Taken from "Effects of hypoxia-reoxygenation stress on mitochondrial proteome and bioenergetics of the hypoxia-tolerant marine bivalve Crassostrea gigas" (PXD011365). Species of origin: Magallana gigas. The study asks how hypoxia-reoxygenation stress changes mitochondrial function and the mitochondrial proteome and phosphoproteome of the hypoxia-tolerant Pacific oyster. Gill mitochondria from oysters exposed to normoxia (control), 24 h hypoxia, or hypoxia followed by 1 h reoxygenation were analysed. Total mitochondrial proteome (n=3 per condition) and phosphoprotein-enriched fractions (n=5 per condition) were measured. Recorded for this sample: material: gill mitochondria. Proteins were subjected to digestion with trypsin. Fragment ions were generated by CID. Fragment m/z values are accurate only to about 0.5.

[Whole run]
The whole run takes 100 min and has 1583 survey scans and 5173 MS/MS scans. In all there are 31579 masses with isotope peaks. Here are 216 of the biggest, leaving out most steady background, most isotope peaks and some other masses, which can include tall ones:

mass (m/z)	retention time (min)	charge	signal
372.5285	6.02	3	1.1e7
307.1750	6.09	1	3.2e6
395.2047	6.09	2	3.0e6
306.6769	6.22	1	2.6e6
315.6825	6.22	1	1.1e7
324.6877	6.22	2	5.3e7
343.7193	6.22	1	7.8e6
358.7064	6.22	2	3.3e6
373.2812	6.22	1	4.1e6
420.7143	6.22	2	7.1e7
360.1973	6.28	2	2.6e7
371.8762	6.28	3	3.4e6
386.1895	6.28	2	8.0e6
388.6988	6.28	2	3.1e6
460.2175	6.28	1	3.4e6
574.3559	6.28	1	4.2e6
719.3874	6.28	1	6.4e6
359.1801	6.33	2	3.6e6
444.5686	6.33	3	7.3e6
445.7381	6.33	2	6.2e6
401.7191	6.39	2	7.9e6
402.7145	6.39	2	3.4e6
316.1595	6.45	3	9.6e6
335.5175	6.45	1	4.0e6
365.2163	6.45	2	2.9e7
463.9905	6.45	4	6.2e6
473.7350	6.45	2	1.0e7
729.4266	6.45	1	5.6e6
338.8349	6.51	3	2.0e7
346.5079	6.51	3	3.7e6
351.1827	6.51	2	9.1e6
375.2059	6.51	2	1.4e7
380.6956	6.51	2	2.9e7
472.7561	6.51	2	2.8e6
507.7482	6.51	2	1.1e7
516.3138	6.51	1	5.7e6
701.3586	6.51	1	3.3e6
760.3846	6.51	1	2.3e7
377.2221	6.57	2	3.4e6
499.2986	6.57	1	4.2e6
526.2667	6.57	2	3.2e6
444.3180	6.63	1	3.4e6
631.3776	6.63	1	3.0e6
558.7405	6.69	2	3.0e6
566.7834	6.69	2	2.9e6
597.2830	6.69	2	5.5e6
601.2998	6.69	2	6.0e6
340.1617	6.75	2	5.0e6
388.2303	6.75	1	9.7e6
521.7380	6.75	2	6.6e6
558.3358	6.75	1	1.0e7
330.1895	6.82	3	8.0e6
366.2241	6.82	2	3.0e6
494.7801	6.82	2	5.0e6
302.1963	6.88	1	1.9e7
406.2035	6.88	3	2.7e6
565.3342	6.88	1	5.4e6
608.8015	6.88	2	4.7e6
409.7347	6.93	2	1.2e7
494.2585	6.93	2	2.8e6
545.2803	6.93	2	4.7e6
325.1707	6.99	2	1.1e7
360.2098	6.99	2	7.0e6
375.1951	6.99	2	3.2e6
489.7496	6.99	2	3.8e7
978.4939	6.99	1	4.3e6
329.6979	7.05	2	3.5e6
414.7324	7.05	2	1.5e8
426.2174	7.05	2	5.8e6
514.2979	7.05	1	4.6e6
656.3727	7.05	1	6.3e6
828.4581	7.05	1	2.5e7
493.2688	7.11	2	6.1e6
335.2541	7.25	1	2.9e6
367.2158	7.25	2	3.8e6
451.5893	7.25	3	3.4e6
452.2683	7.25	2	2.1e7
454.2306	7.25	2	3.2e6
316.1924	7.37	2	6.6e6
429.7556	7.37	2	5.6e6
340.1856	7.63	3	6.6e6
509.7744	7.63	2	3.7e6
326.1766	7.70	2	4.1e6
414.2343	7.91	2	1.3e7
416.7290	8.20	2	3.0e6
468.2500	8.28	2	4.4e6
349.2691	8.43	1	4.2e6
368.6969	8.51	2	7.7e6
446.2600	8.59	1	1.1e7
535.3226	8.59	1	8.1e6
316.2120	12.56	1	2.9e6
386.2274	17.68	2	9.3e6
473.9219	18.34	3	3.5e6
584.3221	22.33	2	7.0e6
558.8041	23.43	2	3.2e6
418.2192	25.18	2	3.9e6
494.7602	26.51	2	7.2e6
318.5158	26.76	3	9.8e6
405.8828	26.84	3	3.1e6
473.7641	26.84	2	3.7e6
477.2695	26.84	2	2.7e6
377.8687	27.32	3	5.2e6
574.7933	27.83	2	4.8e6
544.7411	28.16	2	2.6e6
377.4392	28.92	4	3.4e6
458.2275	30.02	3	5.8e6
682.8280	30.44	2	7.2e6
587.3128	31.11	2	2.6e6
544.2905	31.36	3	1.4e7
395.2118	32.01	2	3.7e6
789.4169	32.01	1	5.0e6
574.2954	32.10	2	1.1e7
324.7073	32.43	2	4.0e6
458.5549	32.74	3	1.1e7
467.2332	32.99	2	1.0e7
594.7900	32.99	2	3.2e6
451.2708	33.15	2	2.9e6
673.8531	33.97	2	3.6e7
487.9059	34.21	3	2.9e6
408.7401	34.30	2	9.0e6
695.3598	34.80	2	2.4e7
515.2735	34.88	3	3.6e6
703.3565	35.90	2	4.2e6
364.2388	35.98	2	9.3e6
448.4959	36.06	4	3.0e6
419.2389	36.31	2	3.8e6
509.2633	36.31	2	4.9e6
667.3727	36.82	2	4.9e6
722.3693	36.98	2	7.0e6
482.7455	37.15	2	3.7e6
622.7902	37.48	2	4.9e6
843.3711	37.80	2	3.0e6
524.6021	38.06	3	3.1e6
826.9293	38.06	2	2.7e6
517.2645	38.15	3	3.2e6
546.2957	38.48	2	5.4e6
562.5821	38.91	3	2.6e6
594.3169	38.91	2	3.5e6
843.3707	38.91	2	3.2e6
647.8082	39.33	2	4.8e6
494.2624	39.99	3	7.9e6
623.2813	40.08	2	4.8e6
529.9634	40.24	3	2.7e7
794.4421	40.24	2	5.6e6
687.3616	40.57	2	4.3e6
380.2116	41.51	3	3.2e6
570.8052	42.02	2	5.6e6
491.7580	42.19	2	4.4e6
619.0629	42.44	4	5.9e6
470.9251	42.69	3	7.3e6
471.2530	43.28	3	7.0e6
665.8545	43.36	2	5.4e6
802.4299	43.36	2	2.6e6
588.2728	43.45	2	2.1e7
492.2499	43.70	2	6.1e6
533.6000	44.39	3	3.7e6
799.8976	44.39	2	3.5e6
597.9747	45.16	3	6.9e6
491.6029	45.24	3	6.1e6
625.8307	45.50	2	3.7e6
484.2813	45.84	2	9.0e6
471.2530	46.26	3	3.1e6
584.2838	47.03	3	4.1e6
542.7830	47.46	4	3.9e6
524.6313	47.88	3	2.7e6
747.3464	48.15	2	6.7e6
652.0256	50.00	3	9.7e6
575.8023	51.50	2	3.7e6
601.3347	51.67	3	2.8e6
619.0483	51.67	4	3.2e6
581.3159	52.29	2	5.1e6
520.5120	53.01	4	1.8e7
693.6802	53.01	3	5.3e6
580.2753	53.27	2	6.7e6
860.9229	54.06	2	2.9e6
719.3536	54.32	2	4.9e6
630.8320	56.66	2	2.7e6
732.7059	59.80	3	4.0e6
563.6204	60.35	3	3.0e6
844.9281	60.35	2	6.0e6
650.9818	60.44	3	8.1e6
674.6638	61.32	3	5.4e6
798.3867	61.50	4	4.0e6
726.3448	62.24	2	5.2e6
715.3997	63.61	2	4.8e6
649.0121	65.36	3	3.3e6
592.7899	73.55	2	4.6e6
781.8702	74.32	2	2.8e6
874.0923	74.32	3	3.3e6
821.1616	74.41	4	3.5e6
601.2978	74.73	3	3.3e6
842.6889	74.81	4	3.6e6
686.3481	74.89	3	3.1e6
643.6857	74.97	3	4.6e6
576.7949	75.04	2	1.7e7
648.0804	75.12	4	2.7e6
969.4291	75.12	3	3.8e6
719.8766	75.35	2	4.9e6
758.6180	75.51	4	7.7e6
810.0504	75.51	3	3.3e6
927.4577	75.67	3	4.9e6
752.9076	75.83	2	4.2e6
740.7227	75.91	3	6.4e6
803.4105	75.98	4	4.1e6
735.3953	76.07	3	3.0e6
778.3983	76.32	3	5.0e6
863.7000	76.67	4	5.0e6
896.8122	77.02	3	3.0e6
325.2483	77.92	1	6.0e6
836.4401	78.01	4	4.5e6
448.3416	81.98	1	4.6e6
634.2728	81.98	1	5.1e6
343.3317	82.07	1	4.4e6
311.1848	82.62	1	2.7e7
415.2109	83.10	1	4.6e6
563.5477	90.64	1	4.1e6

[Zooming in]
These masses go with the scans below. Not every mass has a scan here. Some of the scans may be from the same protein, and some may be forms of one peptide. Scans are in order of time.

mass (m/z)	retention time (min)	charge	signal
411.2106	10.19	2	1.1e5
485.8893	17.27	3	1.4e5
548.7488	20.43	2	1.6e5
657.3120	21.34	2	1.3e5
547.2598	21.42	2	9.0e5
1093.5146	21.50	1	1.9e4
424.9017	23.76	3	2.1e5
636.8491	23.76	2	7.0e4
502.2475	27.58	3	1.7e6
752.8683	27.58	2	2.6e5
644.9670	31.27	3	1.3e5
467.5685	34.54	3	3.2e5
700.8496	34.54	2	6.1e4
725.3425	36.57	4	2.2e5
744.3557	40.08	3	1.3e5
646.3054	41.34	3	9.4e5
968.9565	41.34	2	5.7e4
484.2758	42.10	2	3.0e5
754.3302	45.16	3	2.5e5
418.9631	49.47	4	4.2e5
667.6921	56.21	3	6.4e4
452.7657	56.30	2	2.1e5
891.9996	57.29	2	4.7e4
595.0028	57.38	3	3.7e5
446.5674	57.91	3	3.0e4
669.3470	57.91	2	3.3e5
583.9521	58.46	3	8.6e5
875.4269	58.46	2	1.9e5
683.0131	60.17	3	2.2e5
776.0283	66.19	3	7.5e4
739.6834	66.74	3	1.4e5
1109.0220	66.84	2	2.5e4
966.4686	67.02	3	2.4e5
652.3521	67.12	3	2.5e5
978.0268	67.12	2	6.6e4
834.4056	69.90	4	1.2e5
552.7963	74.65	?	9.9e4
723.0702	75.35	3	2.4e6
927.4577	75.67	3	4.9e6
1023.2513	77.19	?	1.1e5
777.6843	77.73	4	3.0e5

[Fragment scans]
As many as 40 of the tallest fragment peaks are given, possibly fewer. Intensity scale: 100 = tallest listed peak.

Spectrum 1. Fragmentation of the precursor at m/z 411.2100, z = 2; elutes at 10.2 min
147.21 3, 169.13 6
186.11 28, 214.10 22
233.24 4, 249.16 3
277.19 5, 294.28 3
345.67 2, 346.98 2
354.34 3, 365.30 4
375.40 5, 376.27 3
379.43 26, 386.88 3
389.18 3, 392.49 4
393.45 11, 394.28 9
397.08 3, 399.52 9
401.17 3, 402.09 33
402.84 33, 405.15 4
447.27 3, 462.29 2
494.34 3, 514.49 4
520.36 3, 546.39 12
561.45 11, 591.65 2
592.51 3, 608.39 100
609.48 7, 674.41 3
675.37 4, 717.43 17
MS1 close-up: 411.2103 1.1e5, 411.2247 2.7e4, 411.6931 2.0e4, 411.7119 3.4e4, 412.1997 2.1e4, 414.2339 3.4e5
Top hit: NVNEAFK
Match probability: 95%
Alternatives: none in contention
Source protein: SAGA-associated factor 11 homolog (CGI_10026448, K1RJM8, Magallana gigas)
Identified fragments: 147.21 = y1; 186.11 = a2; 214.10 = b2; 277.19 = y2-NH3; 294.28 = y2; 365.30 = y3; 402.09 = parent-H2O++; 494.34 = y4; 608.39 = y5; 609.48 = y5 M+1; 675.37 = b6

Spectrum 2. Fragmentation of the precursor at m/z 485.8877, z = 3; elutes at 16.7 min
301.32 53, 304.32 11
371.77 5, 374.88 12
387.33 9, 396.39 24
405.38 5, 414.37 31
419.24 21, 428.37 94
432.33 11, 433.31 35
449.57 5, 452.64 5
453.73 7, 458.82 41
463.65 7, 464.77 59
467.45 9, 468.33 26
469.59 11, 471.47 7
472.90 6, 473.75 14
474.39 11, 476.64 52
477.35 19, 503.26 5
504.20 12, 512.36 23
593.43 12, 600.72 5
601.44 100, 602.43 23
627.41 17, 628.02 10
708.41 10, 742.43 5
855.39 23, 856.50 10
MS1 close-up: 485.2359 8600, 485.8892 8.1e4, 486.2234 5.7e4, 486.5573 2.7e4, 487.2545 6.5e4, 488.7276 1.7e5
Top hit: GGEHVIDM[Oxidation]PAEER
Match probability: 99%
Alternatives: none in contention
Source protein: C2 domain-containing protein (A0A8W8J0S9, Magallana gigas)
Identified fragments: 301.32 = y5++; 304.32 = y2; 374.88 = y6++; 419.24 = b8-H2O++; 428.37 = b8++; 432.33 = y7++; 433.31 = y3; 476.64 = b9++; 503.26 = b10-H2O++; 504.20 = y4; 512.36 = b10++; 593.43 = b6; 601.44 = y5; 602.43 = y5 M+1; 708.41 = b7; 855.39 = b8; 856.50 = b8 M+1

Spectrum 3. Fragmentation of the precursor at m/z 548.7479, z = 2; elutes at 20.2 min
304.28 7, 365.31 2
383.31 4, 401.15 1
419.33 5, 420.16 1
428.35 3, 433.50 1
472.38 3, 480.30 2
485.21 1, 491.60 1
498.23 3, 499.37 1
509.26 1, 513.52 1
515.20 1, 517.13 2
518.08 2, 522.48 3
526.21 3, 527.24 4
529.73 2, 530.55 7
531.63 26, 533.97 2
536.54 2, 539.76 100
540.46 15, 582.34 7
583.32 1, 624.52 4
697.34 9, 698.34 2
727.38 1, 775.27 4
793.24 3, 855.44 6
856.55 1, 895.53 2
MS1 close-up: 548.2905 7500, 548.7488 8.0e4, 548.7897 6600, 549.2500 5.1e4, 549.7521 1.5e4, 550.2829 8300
Top hit: QIGTDYDER
Match probability: 99%
Alternatives: none in contention
Source protein: Prohibitin (A0A8W8K0N9, Magallana gigas)
Identified fragments: 304.28 = y2; 383.31 = b4-NH3; 419.33 = y3; 420.16 = y3 M+1; 428.35 = y7++; 498.23 = b5-NH3; 499.37 = b5-NH3 M+1; 539.76 = parent-H2O++; 582.34 = y4; 583.32 = y4 M+1; 697.34 = y5; 698.34 = y5 M+1; 855.44 = y7; 856.55 = y7 M+1

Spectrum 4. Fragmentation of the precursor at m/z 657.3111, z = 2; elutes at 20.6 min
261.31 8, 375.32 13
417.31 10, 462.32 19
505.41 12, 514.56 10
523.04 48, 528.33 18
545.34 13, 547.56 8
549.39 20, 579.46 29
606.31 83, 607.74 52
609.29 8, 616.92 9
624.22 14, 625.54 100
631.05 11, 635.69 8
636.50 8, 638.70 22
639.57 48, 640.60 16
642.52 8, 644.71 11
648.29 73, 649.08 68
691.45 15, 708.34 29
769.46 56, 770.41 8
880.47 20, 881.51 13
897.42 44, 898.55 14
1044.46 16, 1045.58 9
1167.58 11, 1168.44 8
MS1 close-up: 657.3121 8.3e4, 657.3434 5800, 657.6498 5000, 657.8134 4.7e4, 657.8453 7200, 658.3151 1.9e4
Top hit: VGLM[Oxidation]QYGSSNNK
Match probability: 99%
Alternatives: none in contention
Source protein: Collagen alpha-3(VI) chain (A0A8W8KTL2, Magallana gigas)
Identified fragments: 261.31 = y2; 375.32 = y3; 417.31 = b4; 462.32 = y4; 523.04 = y9++; 528.33 = b5-NH3; 545.34 = b5; 549.39 = y5; 579.46 = y10++; 606.31 = y6; 607.74 = y11++; 648.29 = parent-H2O++; 691.45 = b6-NH3; 708.34 = b6; 769.46 = y7; 770.41 = y7 M+1; 880.47 = y8-NH3; 881.51 = y8-NH3 M+1; 897.42 = y8; 898.55 = y8 M+1; 1044.46 = y9; 1045.58 = y9 M+1; 1167.58 = b11; 1168.44 = b11 M+1

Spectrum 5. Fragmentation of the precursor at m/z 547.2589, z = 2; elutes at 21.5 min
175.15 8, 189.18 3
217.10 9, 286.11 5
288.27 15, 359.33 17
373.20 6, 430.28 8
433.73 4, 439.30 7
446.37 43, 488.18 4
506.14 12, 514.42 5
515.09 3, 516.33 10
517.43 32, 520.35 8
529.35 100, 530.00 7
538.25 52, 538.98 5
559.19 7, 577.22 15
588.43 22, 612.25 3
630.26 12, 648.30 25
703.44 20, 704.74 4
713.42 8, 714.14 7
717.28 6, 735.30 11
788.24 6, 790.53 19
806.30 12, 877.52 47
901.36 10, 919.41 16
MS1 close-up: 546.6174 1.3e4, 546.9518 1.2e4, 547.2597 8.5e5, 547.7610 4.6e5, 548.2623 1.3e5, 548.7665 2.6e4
Top hit: DTSSDAASAIR
Match probability: 99%
Alternatives: none in contention
Source protein: Collagen alpha-3(VI) chain (A0A8W8KTL2, Magallana gigas)
Identified fragments: 175.15 = y1; 189.18 = a2; 217.10 = b2; 286.11 = b3-H2O; 288.27 = y2; 359.33 = y3; 373.20 = b4-H2O; 430.28 = y9-H2O++; 439.30 = y9++; 446.37 = y4; 488.18 = b5-H2O; 506.14 = b5; 517.43 = y5; 538.25 = parent-H2O++; 559.19 = b6-H2O; 577.22 = b6; 588.43 = y6; 630.26 = b7-H2O; 648.30 = b7; 703.44 = y7; 717.28 = b8-H2O; 735.30 = b8; 788.24 = b9-H2O; 790.53 = y8; 806.30 = b9; 877.52 = y9; 901.36 = b10-H2O; 919.41 = b10

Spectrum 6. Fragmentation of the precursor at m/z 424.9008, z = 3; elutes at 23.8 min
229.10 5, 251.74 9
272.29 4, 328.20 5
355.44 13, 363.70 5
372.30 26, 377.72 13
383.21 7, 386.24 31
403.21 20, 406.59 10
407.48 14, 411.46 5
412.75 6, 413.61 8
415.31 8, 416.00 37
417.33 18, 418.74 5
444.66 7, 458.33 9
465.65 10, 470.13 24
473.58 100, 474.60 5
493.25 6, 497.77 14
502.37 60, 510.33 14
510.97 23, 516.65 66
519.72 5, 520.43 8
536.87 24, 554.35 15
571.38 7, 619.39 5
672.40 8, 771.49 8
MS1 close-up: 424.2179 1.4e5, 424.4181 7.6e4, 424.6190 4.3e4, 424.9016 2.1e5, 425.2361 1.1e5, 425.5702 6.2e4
Top hit: SLNKNDVVEVR
Match probability: 95%
Alternatives: none in contention
Source protein: SAGA-associated factor 11 homolog (CGI_10026448, K1RJM8, Magallana gigas)
Identified fragments: 251.74 = y4++; 386.24 = b7++; 403.21 = y3; 416.00 = y7++; 502.37 = y4; 536.87 = y9++; 672.40 = b6; 771.49 = b7

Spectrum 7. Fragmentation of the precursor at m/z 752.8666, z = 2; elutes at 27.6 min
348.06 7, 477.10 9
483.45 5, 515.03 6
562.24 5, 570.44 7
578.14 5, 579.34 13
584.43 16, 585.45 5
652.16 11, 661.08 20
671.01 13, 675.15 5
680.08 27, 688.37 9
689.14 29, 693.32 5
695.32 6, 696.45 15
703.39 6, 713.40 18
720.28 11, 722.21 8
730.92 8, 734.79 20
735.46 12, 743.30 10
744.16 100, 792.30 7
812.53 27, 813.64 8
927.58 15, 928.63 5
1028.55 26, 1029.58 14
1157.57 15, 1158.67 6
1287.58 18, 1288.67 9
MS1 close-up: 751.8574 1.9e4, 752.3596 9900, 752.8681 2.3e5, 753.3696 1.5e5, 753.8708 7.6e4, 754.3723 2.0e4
Top hit: [Acetyl]-AAYETDVETHKAK
Match probability: 99%
Alternatives: none in contention
Source protein: Transporter (A0A8W8I280, Magallana gigas)
Identified fragments: 348.06 = b3; 477.10 = b4; 483.45 = y4; 515.03 = y9++; 570.44 = y10-H2O++; 578.14 = b5; 579.34 = y10++; 584.43 = y5; 585.45 = y5 M+1; 661.08 = y11++; 675.15 = b6-H2O; 680.08 = b12++; 693.32 = b6; 695.32 = y6-H2O; 696.45 = y12++ or y6-NH3; 713.40 = y6; 744.16 = parent-H2O++; 792.30 = b7; 812.53 = y7; 813.64 = y7 M+1; 927.58 = y8; 928.63 = y8 M+1; 1028.55 = y9; 1029.58 = y9 M+1; 1157.57 = y10; 1158.67 = y10 M+1; 1287.58 = b11; 1288.67 = b11 M+1

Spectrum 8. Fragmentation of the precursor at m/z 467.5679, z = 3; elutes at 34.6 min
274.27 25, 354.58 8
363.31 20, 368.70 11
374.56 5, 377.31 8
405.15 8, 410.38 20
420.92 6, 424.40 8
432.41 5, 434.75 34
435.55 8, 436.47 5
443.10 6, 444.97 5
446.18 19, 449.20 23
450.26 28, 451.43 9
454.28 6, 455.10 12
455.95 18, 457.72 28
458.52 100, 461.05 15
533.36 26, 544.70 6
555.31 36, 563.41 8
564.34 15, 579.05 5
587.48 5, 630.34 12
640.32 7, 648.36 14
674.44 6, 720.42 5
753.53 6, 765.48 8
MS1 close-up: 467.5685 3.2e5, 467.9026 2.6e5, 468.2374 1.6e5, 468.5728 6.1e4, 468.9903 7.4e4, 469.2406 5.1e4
Top hit: FLHGANIDSGDVR
Match probability: 99%
Alternatives: none in contention
Source protein: Collagen alpha-3(VI) chain (A0A8W8KTL2, Magallana gigas)
Identified fragments: 274.27 = y2; 377.31 = b7++; 434.75 = b8++; 446.18 = y4; 533.36 = y5; 555.31 = b11-H2O++; 564.34 = b11++; 630.34 = y6-H2O; 640.32 = b6; 648.36 = y6; 753.53 = b7

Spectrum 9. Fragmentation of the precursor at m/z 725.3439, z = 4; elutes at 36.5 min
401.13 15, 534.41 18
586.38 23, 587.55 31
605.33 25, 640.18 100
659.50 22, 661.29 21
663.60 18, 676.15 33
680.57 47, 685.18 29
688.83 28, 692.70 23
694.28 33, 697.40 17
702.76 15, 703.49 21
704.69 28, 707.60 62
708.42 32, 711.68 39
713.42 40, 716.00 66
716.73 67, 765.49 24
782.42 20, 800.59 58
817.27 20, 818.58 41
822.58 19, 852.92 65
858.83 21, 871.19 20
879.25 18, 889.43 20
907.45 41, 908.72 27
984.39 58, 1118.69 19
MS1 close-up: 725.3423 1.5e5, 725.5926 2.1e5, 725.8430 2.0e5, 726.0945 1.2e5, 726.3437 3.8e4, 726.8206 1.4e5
Top hit: no reliable match

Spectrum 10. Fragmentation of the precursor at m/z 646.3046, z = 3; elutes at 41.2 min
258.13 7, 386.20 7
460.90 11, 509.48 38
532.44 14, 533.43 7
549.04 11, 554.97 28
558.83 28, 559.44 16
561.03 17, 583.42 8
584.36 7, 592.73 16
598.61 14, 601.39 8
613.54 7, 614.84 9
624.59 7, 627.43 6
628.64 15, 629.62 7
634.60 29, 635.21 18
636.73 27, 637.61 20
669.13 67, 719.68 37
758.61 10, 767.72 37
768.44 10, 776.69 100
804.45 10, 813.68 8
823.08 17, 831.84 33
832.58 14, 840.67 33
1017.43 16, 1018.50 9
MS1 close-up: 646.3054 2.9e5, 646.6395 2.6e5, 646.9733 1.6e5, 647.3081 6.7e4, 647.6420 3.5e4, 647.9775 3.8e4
Top hit: SGLQNTGYVPHAEDSSKF
Match probability: 99%
Alternatives: none in contention
Source protein: Transporter (A0A8W8I280, Magallana gigas)
Identified fragments: 258.13 = b3; 386.20 = b4; 460.90 = b9++ or y8++; 509.48 = y9++ or b10++; 558.83 = y10++; 583.42 = y5 or b6-H2O; 598.61 = y16+++; 601.39 = b6; 613.54 = b12++; 669.13 = y12++; 719.68 = y13++; 776.69 = y14++; 804.45 = b8-NH3; 840.67 = y15++; 1017.43 = y9 or b10

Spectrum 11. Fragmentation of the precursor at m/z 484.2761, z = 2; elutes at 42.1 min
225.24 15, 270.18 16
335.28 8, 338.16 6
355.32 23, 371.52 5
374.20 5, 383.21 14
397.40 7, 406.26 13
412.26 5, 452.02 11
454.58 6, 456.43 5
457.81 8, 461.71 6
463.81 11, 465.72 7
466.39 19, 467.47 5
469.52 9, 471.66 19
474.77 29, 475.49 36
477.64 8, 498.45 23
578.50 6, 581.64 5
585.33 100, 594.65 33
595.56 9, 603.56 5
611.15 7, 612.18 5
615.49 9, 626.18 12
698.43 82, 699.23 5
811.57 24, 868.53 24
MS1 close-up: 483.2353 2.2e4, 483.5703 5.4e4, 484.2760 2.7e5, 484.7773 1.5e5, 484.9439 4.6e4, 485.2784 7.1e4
Top hit: VGLLSYSTK
Match probability: 99%
Alternatives: none in contention
Source protein: Collagen alpha-3(VI) chain (A0A8W8KTL2, Magallana gigas)
Identified fragments: 270.18 = b3; 335.28 = y3; 355.32 = a4; 383.21 = b4; 397.40 = y7-H2O++; 406.26 = y7++; 475.49 = parent-H2O++; 498.45 = y4; 585.33 = y5; 615.49 = b6-H2O; 698.43 = y6; 699.23 = y6 M+1; 811.57 = y7; 868.53 = y8

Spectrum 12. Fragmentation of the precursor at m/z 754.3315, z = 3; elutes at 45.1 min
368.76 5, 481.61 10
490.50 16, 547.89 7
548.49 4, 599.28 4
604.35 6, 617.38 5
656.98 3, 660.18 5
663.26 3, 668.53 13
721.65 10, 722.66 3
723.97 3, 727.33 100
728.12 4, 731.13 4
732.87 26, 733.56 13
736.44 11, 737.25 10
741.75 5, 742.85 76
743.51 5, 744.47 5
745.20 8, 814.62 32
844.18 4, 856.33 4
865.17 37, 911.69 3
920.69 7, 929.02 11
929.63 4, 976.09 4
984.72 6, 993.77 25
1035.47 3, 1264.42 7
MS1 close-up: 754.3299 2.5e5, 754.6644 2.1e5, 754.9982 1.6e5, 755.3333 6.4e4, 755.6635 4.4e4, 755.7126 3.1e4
Top hit: QM[Oxidation]EQTYEQLDQDEERFR
Match probability: 99%
Alternatives: none in contention
Source protein: SAGA-associated factor 11 homolog (CGI_10026448, K1RJM8, Magallana gigas)
Identified fragments: 368.76 = y5++; 490.50 = y7++; 547.89 = y8++; 604.35 = y9++; 668.53 = y10++; 723.97 = y11-H2O++; 732.87 = y11++; 736.44 = y5; 814.62 = y12++; 865.17 = y13++; 929.02 = y14++; 993.77 = y15++; 1264.42 = b10-H2O

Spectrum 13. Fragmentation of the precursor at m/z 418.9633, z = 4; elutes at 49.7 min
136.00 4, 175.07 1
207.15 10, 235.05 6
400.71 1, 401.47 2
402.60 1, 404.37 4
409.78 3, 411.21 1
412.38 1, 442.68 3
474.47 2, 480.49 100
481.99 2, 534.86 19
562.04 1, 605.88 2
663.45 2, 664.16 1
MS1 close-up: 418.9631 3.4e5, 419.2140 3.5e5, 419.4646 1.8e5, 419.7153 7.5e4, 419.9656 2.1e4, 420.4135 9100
Top hit: AYLDADKAKDYFPR
Match probability: 90%
Alternatives: none in contention
Source protein: Transporter (A0A8W8I280, Magallana gigas)
Identified fragments: 136.00 = imm. Y; 207.15 = a2; 235.05 = b2; 442.68 = y11+++; 480.49 = y12+++; 534.86 = y13+++; 663.45 = y11++

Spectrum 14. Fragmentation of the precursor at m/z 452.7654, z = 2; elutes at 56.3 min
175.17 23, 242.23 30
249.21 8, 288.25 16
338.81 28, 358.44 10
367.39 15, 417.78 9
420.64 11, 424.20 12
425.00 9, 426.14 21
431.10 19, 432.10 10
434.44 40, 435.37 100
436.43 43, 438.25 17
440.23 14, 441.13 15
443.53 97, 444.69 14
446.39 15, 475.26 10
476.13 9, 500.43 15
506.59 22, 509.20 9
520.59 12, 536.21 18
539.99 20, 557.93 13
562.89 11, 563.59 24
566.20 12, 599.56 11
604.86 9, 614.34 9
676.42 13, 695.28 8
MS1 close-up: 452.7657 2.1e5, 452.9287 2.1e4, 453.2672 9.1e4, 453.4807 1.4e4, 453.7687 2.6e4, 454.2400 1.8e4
Top hit: EVLQFLR
Match probability: 85%
Alternatives: none in contention
Source protein: Myosin-VIIa (A0A8W8J1D5, Magallana gigas)
Identified fragments: 175.17 = y1; 288.25 = y2; 338.81 = y5++; 435.37 = y3; 443.53 = parent-H2O++; 676.42 = y5

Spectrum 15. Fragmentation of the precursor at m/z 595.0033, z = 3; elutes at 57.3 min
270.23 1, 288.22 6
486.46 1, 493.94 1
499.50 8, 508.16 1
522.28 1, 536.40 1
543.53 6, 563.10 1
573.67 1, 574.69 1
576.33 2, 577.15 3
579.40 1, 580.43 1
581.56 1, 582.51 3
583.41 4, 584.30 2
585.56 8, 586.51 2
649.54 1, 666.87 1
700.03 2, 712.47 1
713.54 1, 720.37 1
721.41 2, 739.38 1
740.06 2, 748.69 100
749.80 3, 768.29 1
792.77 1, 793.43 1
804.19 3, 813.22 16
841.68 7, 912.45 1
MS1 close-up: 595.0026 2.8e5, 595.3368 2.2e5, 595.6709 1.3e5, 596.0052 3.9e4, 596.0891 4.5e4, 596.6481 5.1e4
Top hit: TGEPTLVATLSDPVKVR
Match probability: 99%
Alternatives: none in contention
Source protein: SAGA-associated factor 11 homolog (CGI_10026448, K1RJM8, Magallana gigas)
Identified fragments: 288.22 = b3; 499.50 = y14+++ or y9-NH3++; 543.53 = y10++; 700.03 = y13++; 748.69 = y14++; 804.19 = y15-H2O++; 813.22 = y15++; 841.68 = y16++

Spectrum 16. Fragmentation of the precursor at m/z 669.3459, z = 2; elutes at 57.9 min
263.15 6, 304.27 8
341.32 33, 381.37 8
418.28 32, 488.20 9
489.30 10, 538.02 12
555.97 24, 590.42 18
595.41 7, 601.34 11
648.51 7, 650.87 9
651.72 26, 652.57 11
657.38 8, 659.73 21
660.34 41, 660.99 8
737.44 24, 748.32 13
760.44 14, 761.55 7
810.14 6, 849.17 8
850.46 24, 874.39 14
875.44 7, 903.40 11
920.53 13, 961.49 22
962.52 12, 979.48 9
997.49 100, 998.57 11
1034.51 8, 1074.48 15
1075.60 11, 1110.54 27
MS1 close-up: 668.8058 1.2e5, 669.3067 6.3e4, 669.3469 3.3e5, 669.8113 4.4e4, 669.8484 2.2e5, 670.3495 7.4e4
Top hit: NLIFLM[Oxidation]TANER
Match probability: 99%
Alternatives: none in contention
Source protein: Collagen alpha-3(VI) chain (A0A8W8KTL2, Magallana gigas)
Identified fragments: 304.27 = y2; 341.32 = b3; 418.28 = y3; 488.20 = b4; 489.30 = y4; 555.97 = y9++; 590.42 = y5; 601.34 = b5; 660.34 = parent-H2O++; 737.44 = y6; 748.32 = b6; 850.46 = y7; 920.53 = b8; 979.48 = y8-H2O; 997.49 = y8; 998.57 = y8 M+1; 1034.51 = b9; 1110.54 = y9

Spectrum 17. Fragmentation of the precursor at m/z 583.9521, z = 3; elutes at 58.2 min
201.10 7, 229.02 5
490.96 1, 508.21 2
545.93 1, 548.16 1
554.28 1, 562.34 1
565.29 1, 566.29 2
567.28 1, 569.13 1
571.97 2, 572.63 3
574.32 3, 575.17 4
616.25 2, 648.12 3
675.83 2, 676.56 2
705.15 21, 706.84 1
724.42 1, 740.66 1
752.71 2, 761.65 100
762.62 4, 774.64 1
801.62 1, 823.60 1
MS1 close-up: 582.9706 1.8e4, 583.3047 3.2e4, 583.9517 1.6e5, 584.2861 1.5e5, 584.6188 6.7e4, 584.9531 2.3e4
Top hit: DIINEATFQGFHTEK
Match probability: 90%
Alternatives: none in contention
Source protein: Cytochrome c oxidase subunit 3 (A0A8W9BFU3, Magallana gigas)
Identified fragments: 201.10 = a2; 229.02 = b2; 574.32 = y10-H2O++; 648.12 = y11++; 705.15 = y12++; 761.65 = y13++

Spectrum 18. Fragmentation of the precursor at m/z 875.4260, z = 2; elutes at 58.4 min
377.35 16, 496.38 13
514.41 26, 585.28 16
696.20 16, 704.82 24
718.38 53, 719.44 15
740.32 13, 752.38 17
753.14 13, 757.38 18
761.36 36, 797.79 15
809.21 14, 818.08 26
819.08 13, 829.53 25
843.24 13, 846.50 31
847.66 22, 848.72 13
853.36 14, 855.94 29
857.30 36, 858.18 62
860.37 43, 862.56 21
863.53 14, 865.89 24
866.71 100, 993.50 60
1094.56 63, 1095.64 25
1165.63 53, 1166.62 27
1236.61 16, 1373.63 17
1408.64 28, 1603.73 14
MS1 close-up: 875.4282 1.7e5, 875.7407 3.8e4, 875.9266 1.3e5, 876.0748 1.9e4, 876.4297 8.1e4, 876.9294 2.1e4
Top hit: DIINEATFQGFHTEK
Match probability: 99%
Alternatives: none in contention
Source protein: Cytochrome c oxidase subunit 3 (A0A8W9BFU3, Magallana gigas)
Identified fragments: 377.35 = y3; 514.41 = y4; 585.28 = b5; 704.82 = y12++; 718.38 = y6; 719.44 = y6 M+1; 740.32 = b7-NH3; 752.38 = y13-H2O++; 757.38 = b7; 761.36 = y13++; 818.08 = y14++; 846.50 = y7; 847.66 = y7 M+1; 866.71 = parent-H2O++; 993.50 = y8; 1094.56 = y9; 1095.64 = y9 M+1; 1165.63 = y10; 1166.62 = y10 M+1; 1236.61 = b11; 1373.63 = b12; 1408.64 = y12; 1603.73 = b14

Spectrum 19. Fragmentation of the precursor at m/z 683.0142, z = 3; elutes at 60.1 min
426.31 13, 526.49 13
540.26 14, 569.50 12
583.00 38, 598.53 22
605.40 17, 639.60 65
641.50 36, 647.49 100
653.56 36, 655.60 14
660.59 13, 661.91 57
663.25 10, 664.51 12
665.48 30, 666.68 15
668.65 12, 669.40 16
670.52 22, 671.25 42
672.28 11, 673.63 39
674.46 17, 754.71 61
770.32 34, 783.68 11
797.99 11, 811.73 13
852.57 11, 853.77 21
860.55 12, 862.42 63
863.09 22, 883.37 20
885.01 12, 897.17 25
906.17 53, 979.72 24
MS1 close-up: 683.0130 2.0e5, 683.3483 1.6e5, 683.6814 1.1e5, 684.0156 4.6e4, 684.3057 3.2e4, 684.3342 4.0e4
Top hit: KSPLPKEAEALLTESESM[Oxidation]A
Match probability: 99%
Alternatives: none in contention
Source protein: Major facilitator superfamily domain-containing protein 5 (CGI_10015686, K1QRM0, Magallana gigas)
Identified fragments: 426.31 = b4; 526.49 = b10++; 540.26 = y5; 583.00 = b11++; 639.60 = b12++; 653.56 = b18+++; 669.40 = y6; 754.71 = b14++; 770.32 = y7; 797.99 = b15++; 811.73 = y15++; 862.42 = b16++; 883.37 = y8; 897.17 = b17-H2O++; 906.17 = b17++; 979.72 = b18++

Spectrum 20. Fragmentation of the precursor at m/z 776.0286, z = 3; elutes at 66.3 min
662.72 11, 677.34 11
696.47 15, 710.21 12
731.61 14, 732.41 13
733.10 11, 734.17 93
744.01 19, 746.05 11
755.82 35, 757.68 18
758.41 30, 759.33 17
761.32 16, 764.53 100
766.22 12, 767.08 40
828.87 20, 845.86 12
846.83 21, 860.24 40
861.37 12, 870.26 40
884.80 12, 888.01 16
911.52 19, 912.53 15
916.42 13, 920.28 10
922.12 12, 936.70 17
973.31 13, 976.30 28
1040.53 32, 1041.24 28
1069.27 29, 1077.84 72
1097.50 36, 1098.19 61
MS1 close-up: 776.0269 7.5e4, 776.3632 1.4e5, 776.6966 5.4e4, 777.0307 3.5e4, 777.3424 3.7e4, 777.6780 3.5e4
Top hit: ATGEEFDFSKIKIPEEEENN
Match probability: 90%
Alternatives: none in contention
Source protein: Rab GDP dissociation inhibitor (CGI_10028701, K1S151, Magallana gigas)
Identified fragments: 677.34 = b12++; 734.17 = b13++; 846.83 = b15++ or y14++; 860.24 = y7; 861.37 = y7 M+1; 920.28 = y15++; 973.31 = y8; 1040.53 = b18++; 1077.84 = y18++; 1097.50 = b19++

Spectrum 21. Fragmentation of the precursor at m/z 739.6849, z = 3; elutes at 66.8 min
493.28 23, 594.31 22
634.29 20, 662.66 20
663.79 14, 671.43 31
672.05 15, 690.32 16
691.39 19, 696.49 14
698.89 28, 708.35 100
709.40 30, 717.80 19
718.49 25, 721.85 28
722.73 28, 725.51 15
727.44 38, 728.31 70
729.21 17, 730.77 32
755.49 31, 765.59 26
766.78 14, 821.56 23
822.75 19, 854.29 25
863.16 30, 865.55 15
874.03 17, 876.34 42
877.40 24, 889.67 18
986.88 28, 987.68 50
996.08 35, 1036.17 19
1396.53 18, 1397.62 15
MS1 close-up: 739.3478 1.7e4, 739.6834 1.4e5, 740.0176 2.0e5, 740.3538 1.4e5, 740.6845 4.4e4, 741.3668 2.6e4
Top hit: LLDEYLEDYNQINTAQM[Oxidation]K
Match probability: 90%
Alternatives: none in contention
Source protein: SAGA-associated factor 11 homolog (CGI_10026448, K1RJM8, Magallana gigas)
Identified fragments: 493.28 = y4; 594.31 = y5; 634.29 = b5; 671.43 = y11++; 698.89 = b11++; 708.35 = y6; 709.40 = y6 M+1; 755.49 = b12++; 821.56 = y7; 863.16 = b14++; 874.03 = y14++; 876.34 = b7; 877.40 = b7 M+1; 889.67 = b15-H2O++; 996.08 = y16++; 1036.17 = b17++; 1396.53 = b11; 1397.62 = b11 M+1

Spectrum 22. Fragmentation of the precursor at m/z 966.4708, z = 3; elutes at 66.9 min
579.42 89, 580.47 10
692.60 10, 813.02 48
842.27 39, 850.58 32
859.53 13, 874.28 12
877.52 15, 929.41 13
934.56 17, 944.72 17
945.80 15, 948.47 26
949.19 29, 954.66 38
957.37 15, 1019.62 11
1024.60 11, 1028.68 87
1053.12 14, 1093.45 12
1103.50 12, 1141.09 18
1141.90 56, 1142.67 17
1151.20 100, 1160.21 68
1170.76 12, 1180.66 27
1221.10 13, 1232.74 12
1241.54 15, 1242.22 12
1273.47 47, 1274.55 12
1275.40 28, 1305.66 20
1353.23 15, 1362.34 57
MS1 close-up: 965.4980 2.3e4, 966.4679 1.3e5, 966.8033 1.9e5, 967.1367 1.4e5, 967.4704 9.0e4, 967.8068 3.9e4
Top hit: LLMGSGGGSGGRAKDTSNNPPGGAGGNGGGAIR
Match probability: 70%
Alternatives: none in contention
Source protein: Multiple epidermal growth factor-like domains protein 6 (A0A8W8NGJ7, Magallana gigas), if the peptide is right
Identified fragments: 874.28 = b11; 929.41 = b20++; 934.56 = y21++; 1141.90 = y26++; 1232.74 = b29-H2O++; 1241.54 = b29++; 1305.66 = b31++; 1353.23 = b32-H2O++; 1362.34 = b32++

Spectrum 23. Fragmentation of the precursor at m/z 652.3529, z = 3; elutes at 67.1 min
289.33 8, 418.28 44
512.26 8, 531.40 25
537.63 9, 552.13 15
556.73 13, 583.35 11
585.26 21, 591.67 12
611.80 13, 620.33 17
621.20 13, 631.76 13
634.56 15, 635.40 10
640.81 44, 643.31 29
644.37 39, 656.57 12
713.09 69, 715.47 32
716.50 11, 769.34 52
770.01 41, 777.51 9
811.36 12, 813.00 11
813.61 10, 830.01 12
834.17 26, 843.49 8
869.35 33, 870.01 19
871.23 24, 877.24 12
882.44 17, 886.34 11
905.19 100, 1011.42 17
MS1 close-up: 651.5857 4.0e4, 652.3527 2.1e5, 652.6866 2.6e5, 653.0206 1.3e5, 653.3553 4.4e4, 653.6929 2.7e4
Top hit: LAQAQADLAETQAILEAAK
Match probability: 99%
Alternatives: none in contention
Source protein: SAGA-associated factor 11 homolog (CGI_10026448, K1RJM8, Magallana gigas)
Identified fragments: 289.33 = y3; 418.28 = y4; 512.26 = b5; 531.40 = y5; 537.63 = y10++; 556.73 = b11++; 583.35 = b6; 611.80 = b12-H2O++; 644.37 = y6; 656.57 = b13++; 713.09 = b14++; 715.47 = y7; 716.50 = y7 M+1; 769.34 = b15++; 777.51 = y15-H2O++; 811.36 = b8; 813.00 = y16-H2O++; 834.17 = b16++; 843.49 = y8; 869.35 = b17++; 882.44 = b9; 886.34 = y17++; 905.19 = b18++; 1011.42 = b10

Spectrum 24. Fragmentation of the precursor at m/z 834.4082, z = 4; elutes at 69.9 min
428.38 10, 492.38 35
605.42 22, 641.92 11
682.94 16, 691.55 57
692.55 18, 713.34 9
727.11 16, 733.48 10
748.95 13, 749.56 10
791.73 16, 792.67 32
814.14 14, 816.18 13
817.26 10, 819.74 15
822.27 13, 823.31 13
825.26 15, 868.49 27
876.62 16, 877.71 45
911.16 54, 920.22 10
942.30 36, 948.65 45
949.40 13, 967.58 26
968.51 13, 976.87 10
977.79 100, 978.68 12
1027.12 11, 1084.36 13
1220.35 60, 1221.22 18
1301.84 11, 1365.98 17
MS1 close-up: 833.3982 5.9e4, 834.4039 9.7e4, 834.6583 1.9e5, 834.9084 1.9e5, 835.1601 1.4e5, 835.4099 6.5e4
Top hit: VFNQM[Oxidation]KDFAANVAEGLSIDDKEYQIGLM[Oxidation]R
Match probability: 99%
Alternatives: none in contention
Source protein: Collagen alpha-3(VI) chain (A0A8W8KTL2, Magallana gigas)
Identified fragments: 492.38 = y4; 605.42 = y5; 641.92 = b11++; 691.55 = b12++; 727.11 = b13++; 733.48 = y6; 748.95 = y12++; 791.73 = b14++; 792.67 = y13++; 819.74 = b15++ or y22+++; 876.62 = b16++; 877.71 = y15++; 911.16 = b24+++ or b17-H2O++; 920.22 = b17++; 942.30 = y16++; 948.65 = b25+++; 967.58 = b18-H2O++ or b26+++; 976.87 = b18++; 977.79 = y17++; 1027.12 = y18++; 1084.36 = y19++; 1220.35 = b22++; 1301.84 = b23++; 1365.98 = b24++

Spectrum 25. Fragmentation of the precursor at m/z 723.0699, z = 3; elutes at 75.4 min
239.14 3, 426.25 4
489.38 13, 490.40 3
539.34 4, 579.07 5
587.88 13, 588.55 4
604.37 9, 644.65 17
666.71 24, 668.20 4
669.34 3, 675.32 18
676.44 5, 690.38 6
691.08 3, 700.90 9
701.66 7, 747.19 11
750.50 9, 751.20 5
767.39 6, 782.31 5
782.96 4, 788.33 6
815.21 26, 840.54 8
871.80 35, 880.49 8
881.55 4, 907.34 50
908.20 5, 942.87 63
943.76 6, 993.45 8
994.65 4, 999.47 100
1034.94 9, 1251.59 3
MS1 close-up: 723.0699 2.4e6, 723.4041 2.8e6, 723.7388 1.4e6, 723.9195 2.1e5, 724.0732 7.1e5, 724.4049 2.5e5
Top hit: VAIAALEVLLEEKLADNAER
Match probability: 99%
Alternatives: none in contention
Source protein: Ornithine aminotransferase (A0A8W8IR71, Magallana gigas)
Identified fragments: 426.25 = b5; 489.38 = y4; 490.40 = y4 M+1; 539.34 = b6; 587.88 = y10++; 604.37 = y5; 644.65 = y11++; 666.71 = y18+++; 668.20 = b7; 675.32 = y6; 676.44 = y6 M+1; 700.90 = y12++; 747.19 = b14++; 750.50 = y13++; 767.39 = b8; 782.31 = b15++; 788.33 = y7; 815.21 = y14++; 871.80 = y15++; 880.49 = b9; 881.55 = b9 M+1; 907.34 = y16++; 942.87 = y17++; 993.45 = b10; 999.47 = y18++; 1034.94 = y19++; 1251.59 = b12

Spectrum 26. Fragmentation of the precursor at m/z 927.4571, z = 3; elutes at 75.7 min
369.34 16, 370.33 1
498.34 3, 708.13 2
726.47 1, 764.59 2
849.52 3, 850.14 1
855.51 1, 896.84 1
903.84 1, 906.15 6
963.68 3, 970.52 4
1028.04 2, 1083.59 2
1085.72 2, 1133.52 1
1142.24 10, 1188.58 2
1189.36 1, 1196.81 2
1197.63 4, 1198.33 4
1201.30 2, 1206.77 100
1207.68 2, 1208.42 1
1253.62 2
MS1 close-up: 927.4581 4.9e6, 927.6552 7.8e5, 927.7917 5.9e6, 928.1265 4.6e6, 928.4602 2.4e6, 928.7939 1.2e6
Top hit: EGDRPIDESTSNILGLIDEDIEPPR
Match probability: 90%
Alternatives: none in contention
Source protein: Collagen alpha-3(VI) chain (A0A8W8KTL2, Magallana gigas)
Identified fragments: 369.34 = y3; 370.33 = y3 M+1; 498.34 = y4; 708.13 = b13++; 726.47 = y6; 849.52 = b16++; 855.51 = y7; 906.15 = b17++; 963.68 = b18++; 970.52 = y8; 1083.59 = y9; 1085.72 = b20++; 1142.24 = b21++; 1197.63 = b22-H2O++; 1206.77 = b22++; 1253.62 = y11

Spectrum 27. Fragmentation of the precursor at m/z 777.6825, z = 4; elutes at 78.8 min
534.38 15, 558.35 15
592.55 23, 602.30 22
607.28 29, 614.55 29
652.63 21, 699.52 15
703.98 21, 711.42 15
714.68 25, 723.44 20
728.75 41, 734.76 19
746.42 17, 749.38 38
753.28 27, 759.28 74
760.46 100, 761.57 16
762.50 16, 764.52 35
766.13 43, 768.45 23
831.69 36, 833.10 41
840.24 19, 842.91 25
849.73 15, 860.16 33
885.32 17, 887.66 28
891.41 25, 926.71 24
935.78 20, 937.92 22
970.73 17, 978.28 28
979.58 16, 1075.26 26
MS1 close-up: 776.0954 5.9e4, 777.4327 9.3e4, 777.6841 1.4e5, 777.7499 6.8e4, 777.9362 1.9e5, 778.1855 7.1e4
Top hit: not identified

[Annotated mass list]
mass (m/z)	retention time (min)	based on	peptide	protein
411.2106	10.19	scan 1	NVNEAFK	SAGA-associated factor 11 homolog (K1RJM8)
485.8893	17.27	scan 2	GGEHVIDM[Oxidation]PAEER	C2 domain-containing protein (A0A8W8J0S9)
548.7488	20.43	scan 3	QIGTDYDER	Prohibitin (A0A8W8K0N9)
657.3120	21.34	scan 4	VGLM[Oxidation]QYGSSNNK	Collagen alpha-3(VI) chain (A0A8W8KTL2)
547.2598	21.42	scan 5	DTSSDAASAIR	Collagen alpha-3(VI) chain (A0A8W8KTL2)
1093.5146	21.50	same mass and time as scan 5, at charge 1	DTSSDAASAIR	Collagen alpha-3(VI) chain (A0A8W8KTL2)
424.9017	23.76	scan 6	SLNKNDVVEVR	SAGA-associated factor 11 homolog (K1RJM8)
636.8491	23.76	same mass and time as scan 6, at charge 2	SLNKNDVVEVR	SAGA-associated factor 11 homolog (K1RJM8)
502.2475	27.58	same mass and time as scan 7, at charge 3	[Acetyl]-AAYETDVETHKAK	Transporter (A0A8W8I280)
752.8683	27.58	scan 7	[Acetyl]-AAYETDVETHKAK	Transporter (A0A8W8I280)
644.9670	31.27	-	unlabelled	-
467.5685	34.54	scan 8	FLHGANIDSGDVR	Collagen alpha-3(VI) chain (A0A8W8KTL2)
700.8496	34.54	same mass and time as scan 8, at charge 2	FLHGANIDSGDVR	Collagen alpha-3(VI) chain (A0A8W8KTL2)
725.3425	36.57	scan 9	unlabelled	-
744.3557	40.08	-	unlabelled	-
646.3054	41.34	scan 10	SGLQNTGYVPHAEDSSKF	Transporter (A0A8W8I280)
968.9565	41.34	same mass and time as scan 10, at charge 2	SGLQNTGYVPHAEDSSKF	Transporter (A0A8W8I280)
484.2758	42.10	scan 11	VGLLSYSTK	Collagen alpha-3(VI) chain (A0A8W8KTL2)
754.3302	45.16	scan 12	QM[Oxidation]EQTYEQLDQDEERFR	SAGA-associated factor 11 homolog (K1RJM8)
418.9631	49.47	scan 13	AYLDADKAKDYFPR	Transporter (A0A8W8I280)
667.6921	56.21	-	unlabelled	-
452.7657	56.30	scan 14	EVLQFLR	Myosin-VIIa (A0A8W8J1D5)
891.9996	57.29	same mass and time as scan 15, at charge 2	TGEPTLVATLSDPVKVR	SAGA-associated factor 11 homolog (K1RJM8)
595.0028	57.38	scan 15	TGEPTLVATLSDPVKVR	SAGA-associated factor 11 homolog (K1RJM8)
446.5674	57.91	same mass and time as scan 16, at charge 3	NLIFLM[Oxidation]TANER	Collagen alpha-3(VI) chain (A0A8W8KTL2)
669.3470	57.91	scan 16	NLIFLM[Oxidation]TANER	Collagen alpha-3(VI) chain (A0A8W8KTL2)
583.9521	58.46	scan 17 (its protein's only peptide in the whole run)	DIINEATFQGFHTEK	Cytochrome c oxidase subunit 3 (A0A8W9BFU3) (rests on one peptide)
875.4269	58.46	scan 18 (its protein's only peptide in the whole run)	DIINEATFQGFHTEK	Cytochrome c oxidase subunit 3 (A0A8W9BFU3) (rests on one peptide)
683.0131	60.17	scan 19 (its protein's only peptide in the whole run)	KSPLPKEAEALLTESESM[Oxidation]A	Major facilitator superfamily domain-containing protein 5 (K1QRM0) (rests on one peptide)
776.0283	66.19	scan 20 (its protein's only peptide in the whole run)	ATGEEFDFSKIKIPEEEENN	Rab GDP dissociation inhibitor (K1S151) (rests on one peptide)
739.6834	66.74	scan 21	LLDEYLEDYNQINTAQM[Oxidation]K	SAGA-associated factor 11 homolog (K1RJM8)
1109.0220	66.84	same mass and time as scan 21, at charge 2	LLDEYLEDYNQINTAQM[Oxidation]K	SAGA-associated factor 11 homolog (K1RJM8)
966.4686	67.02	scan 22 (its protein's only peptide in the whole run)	LLMGSGGGSGGRAKDTSNNPPGGAGGNGGGAIR (uncertain)	Multiple epidermal growth factor-like domains protein 6 (A0A8W8NGJ7), if the peptide is right (rests on one peptide)
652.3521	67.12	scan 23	LAQAQADLAETQAILEAAK	SAGA-associated factor 11 homolog (K1RJM8)
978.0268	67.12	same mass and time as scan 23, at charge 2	LAQAQADLAETQAILEAAK	SAGA-associated factor 11 homolog (K1RJM8)
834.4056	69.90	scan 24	VFNQM[Oxidation]KDFAANVAEGLSIDDKEYQIGLM[Oxidation]R	Collagen alpha-3(VI) chain (A0A8W8KTL2)
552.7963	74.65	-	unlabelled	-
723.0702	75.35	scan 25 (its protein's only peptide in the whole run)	VAIAALEVLLEEKLADNAER	Ornithine aminotransferase (A0A8W8IR71) (rests on one peptide)
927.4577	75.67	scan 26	EGDRPIDESTSNILGLIDEDIEPPR	Collagen alpha-3(VI) chain (A0A8W8KTL2)
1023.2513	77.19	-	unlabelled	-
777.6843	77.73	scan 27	unlabelled	-

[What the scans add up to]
- Scans 1, 6, 12, 15, 21 and 23: 6 peptides of SAGA-associated factor 11 homolog (CGI_10026448, K1RJM8, Magallana gigas). These scans cover residues 1174-1190, 1307-1313, 2829-2846, 3218-3228, 3349-3367 and 3477-3493 of its 4558 residues.
- Scans 4, 5, 8, 11, 16, 24 and 26: 7 peptides of Collagen alpha-3(VI) chain (A0A8W8KTL2, Magallana gigas). These scans cover residues 2287-2298, 2323-2333, 2352-2362, 2415-2439, 2488-2509 and 2682-2710 of its 7318 residues.
- Scans 7, 10 and 13: 3 peptides of Transporter (A0A8W8I280, Magallana gigas). These scans cover residues 2-14, 204-217 and 657-674 of its 674 residues.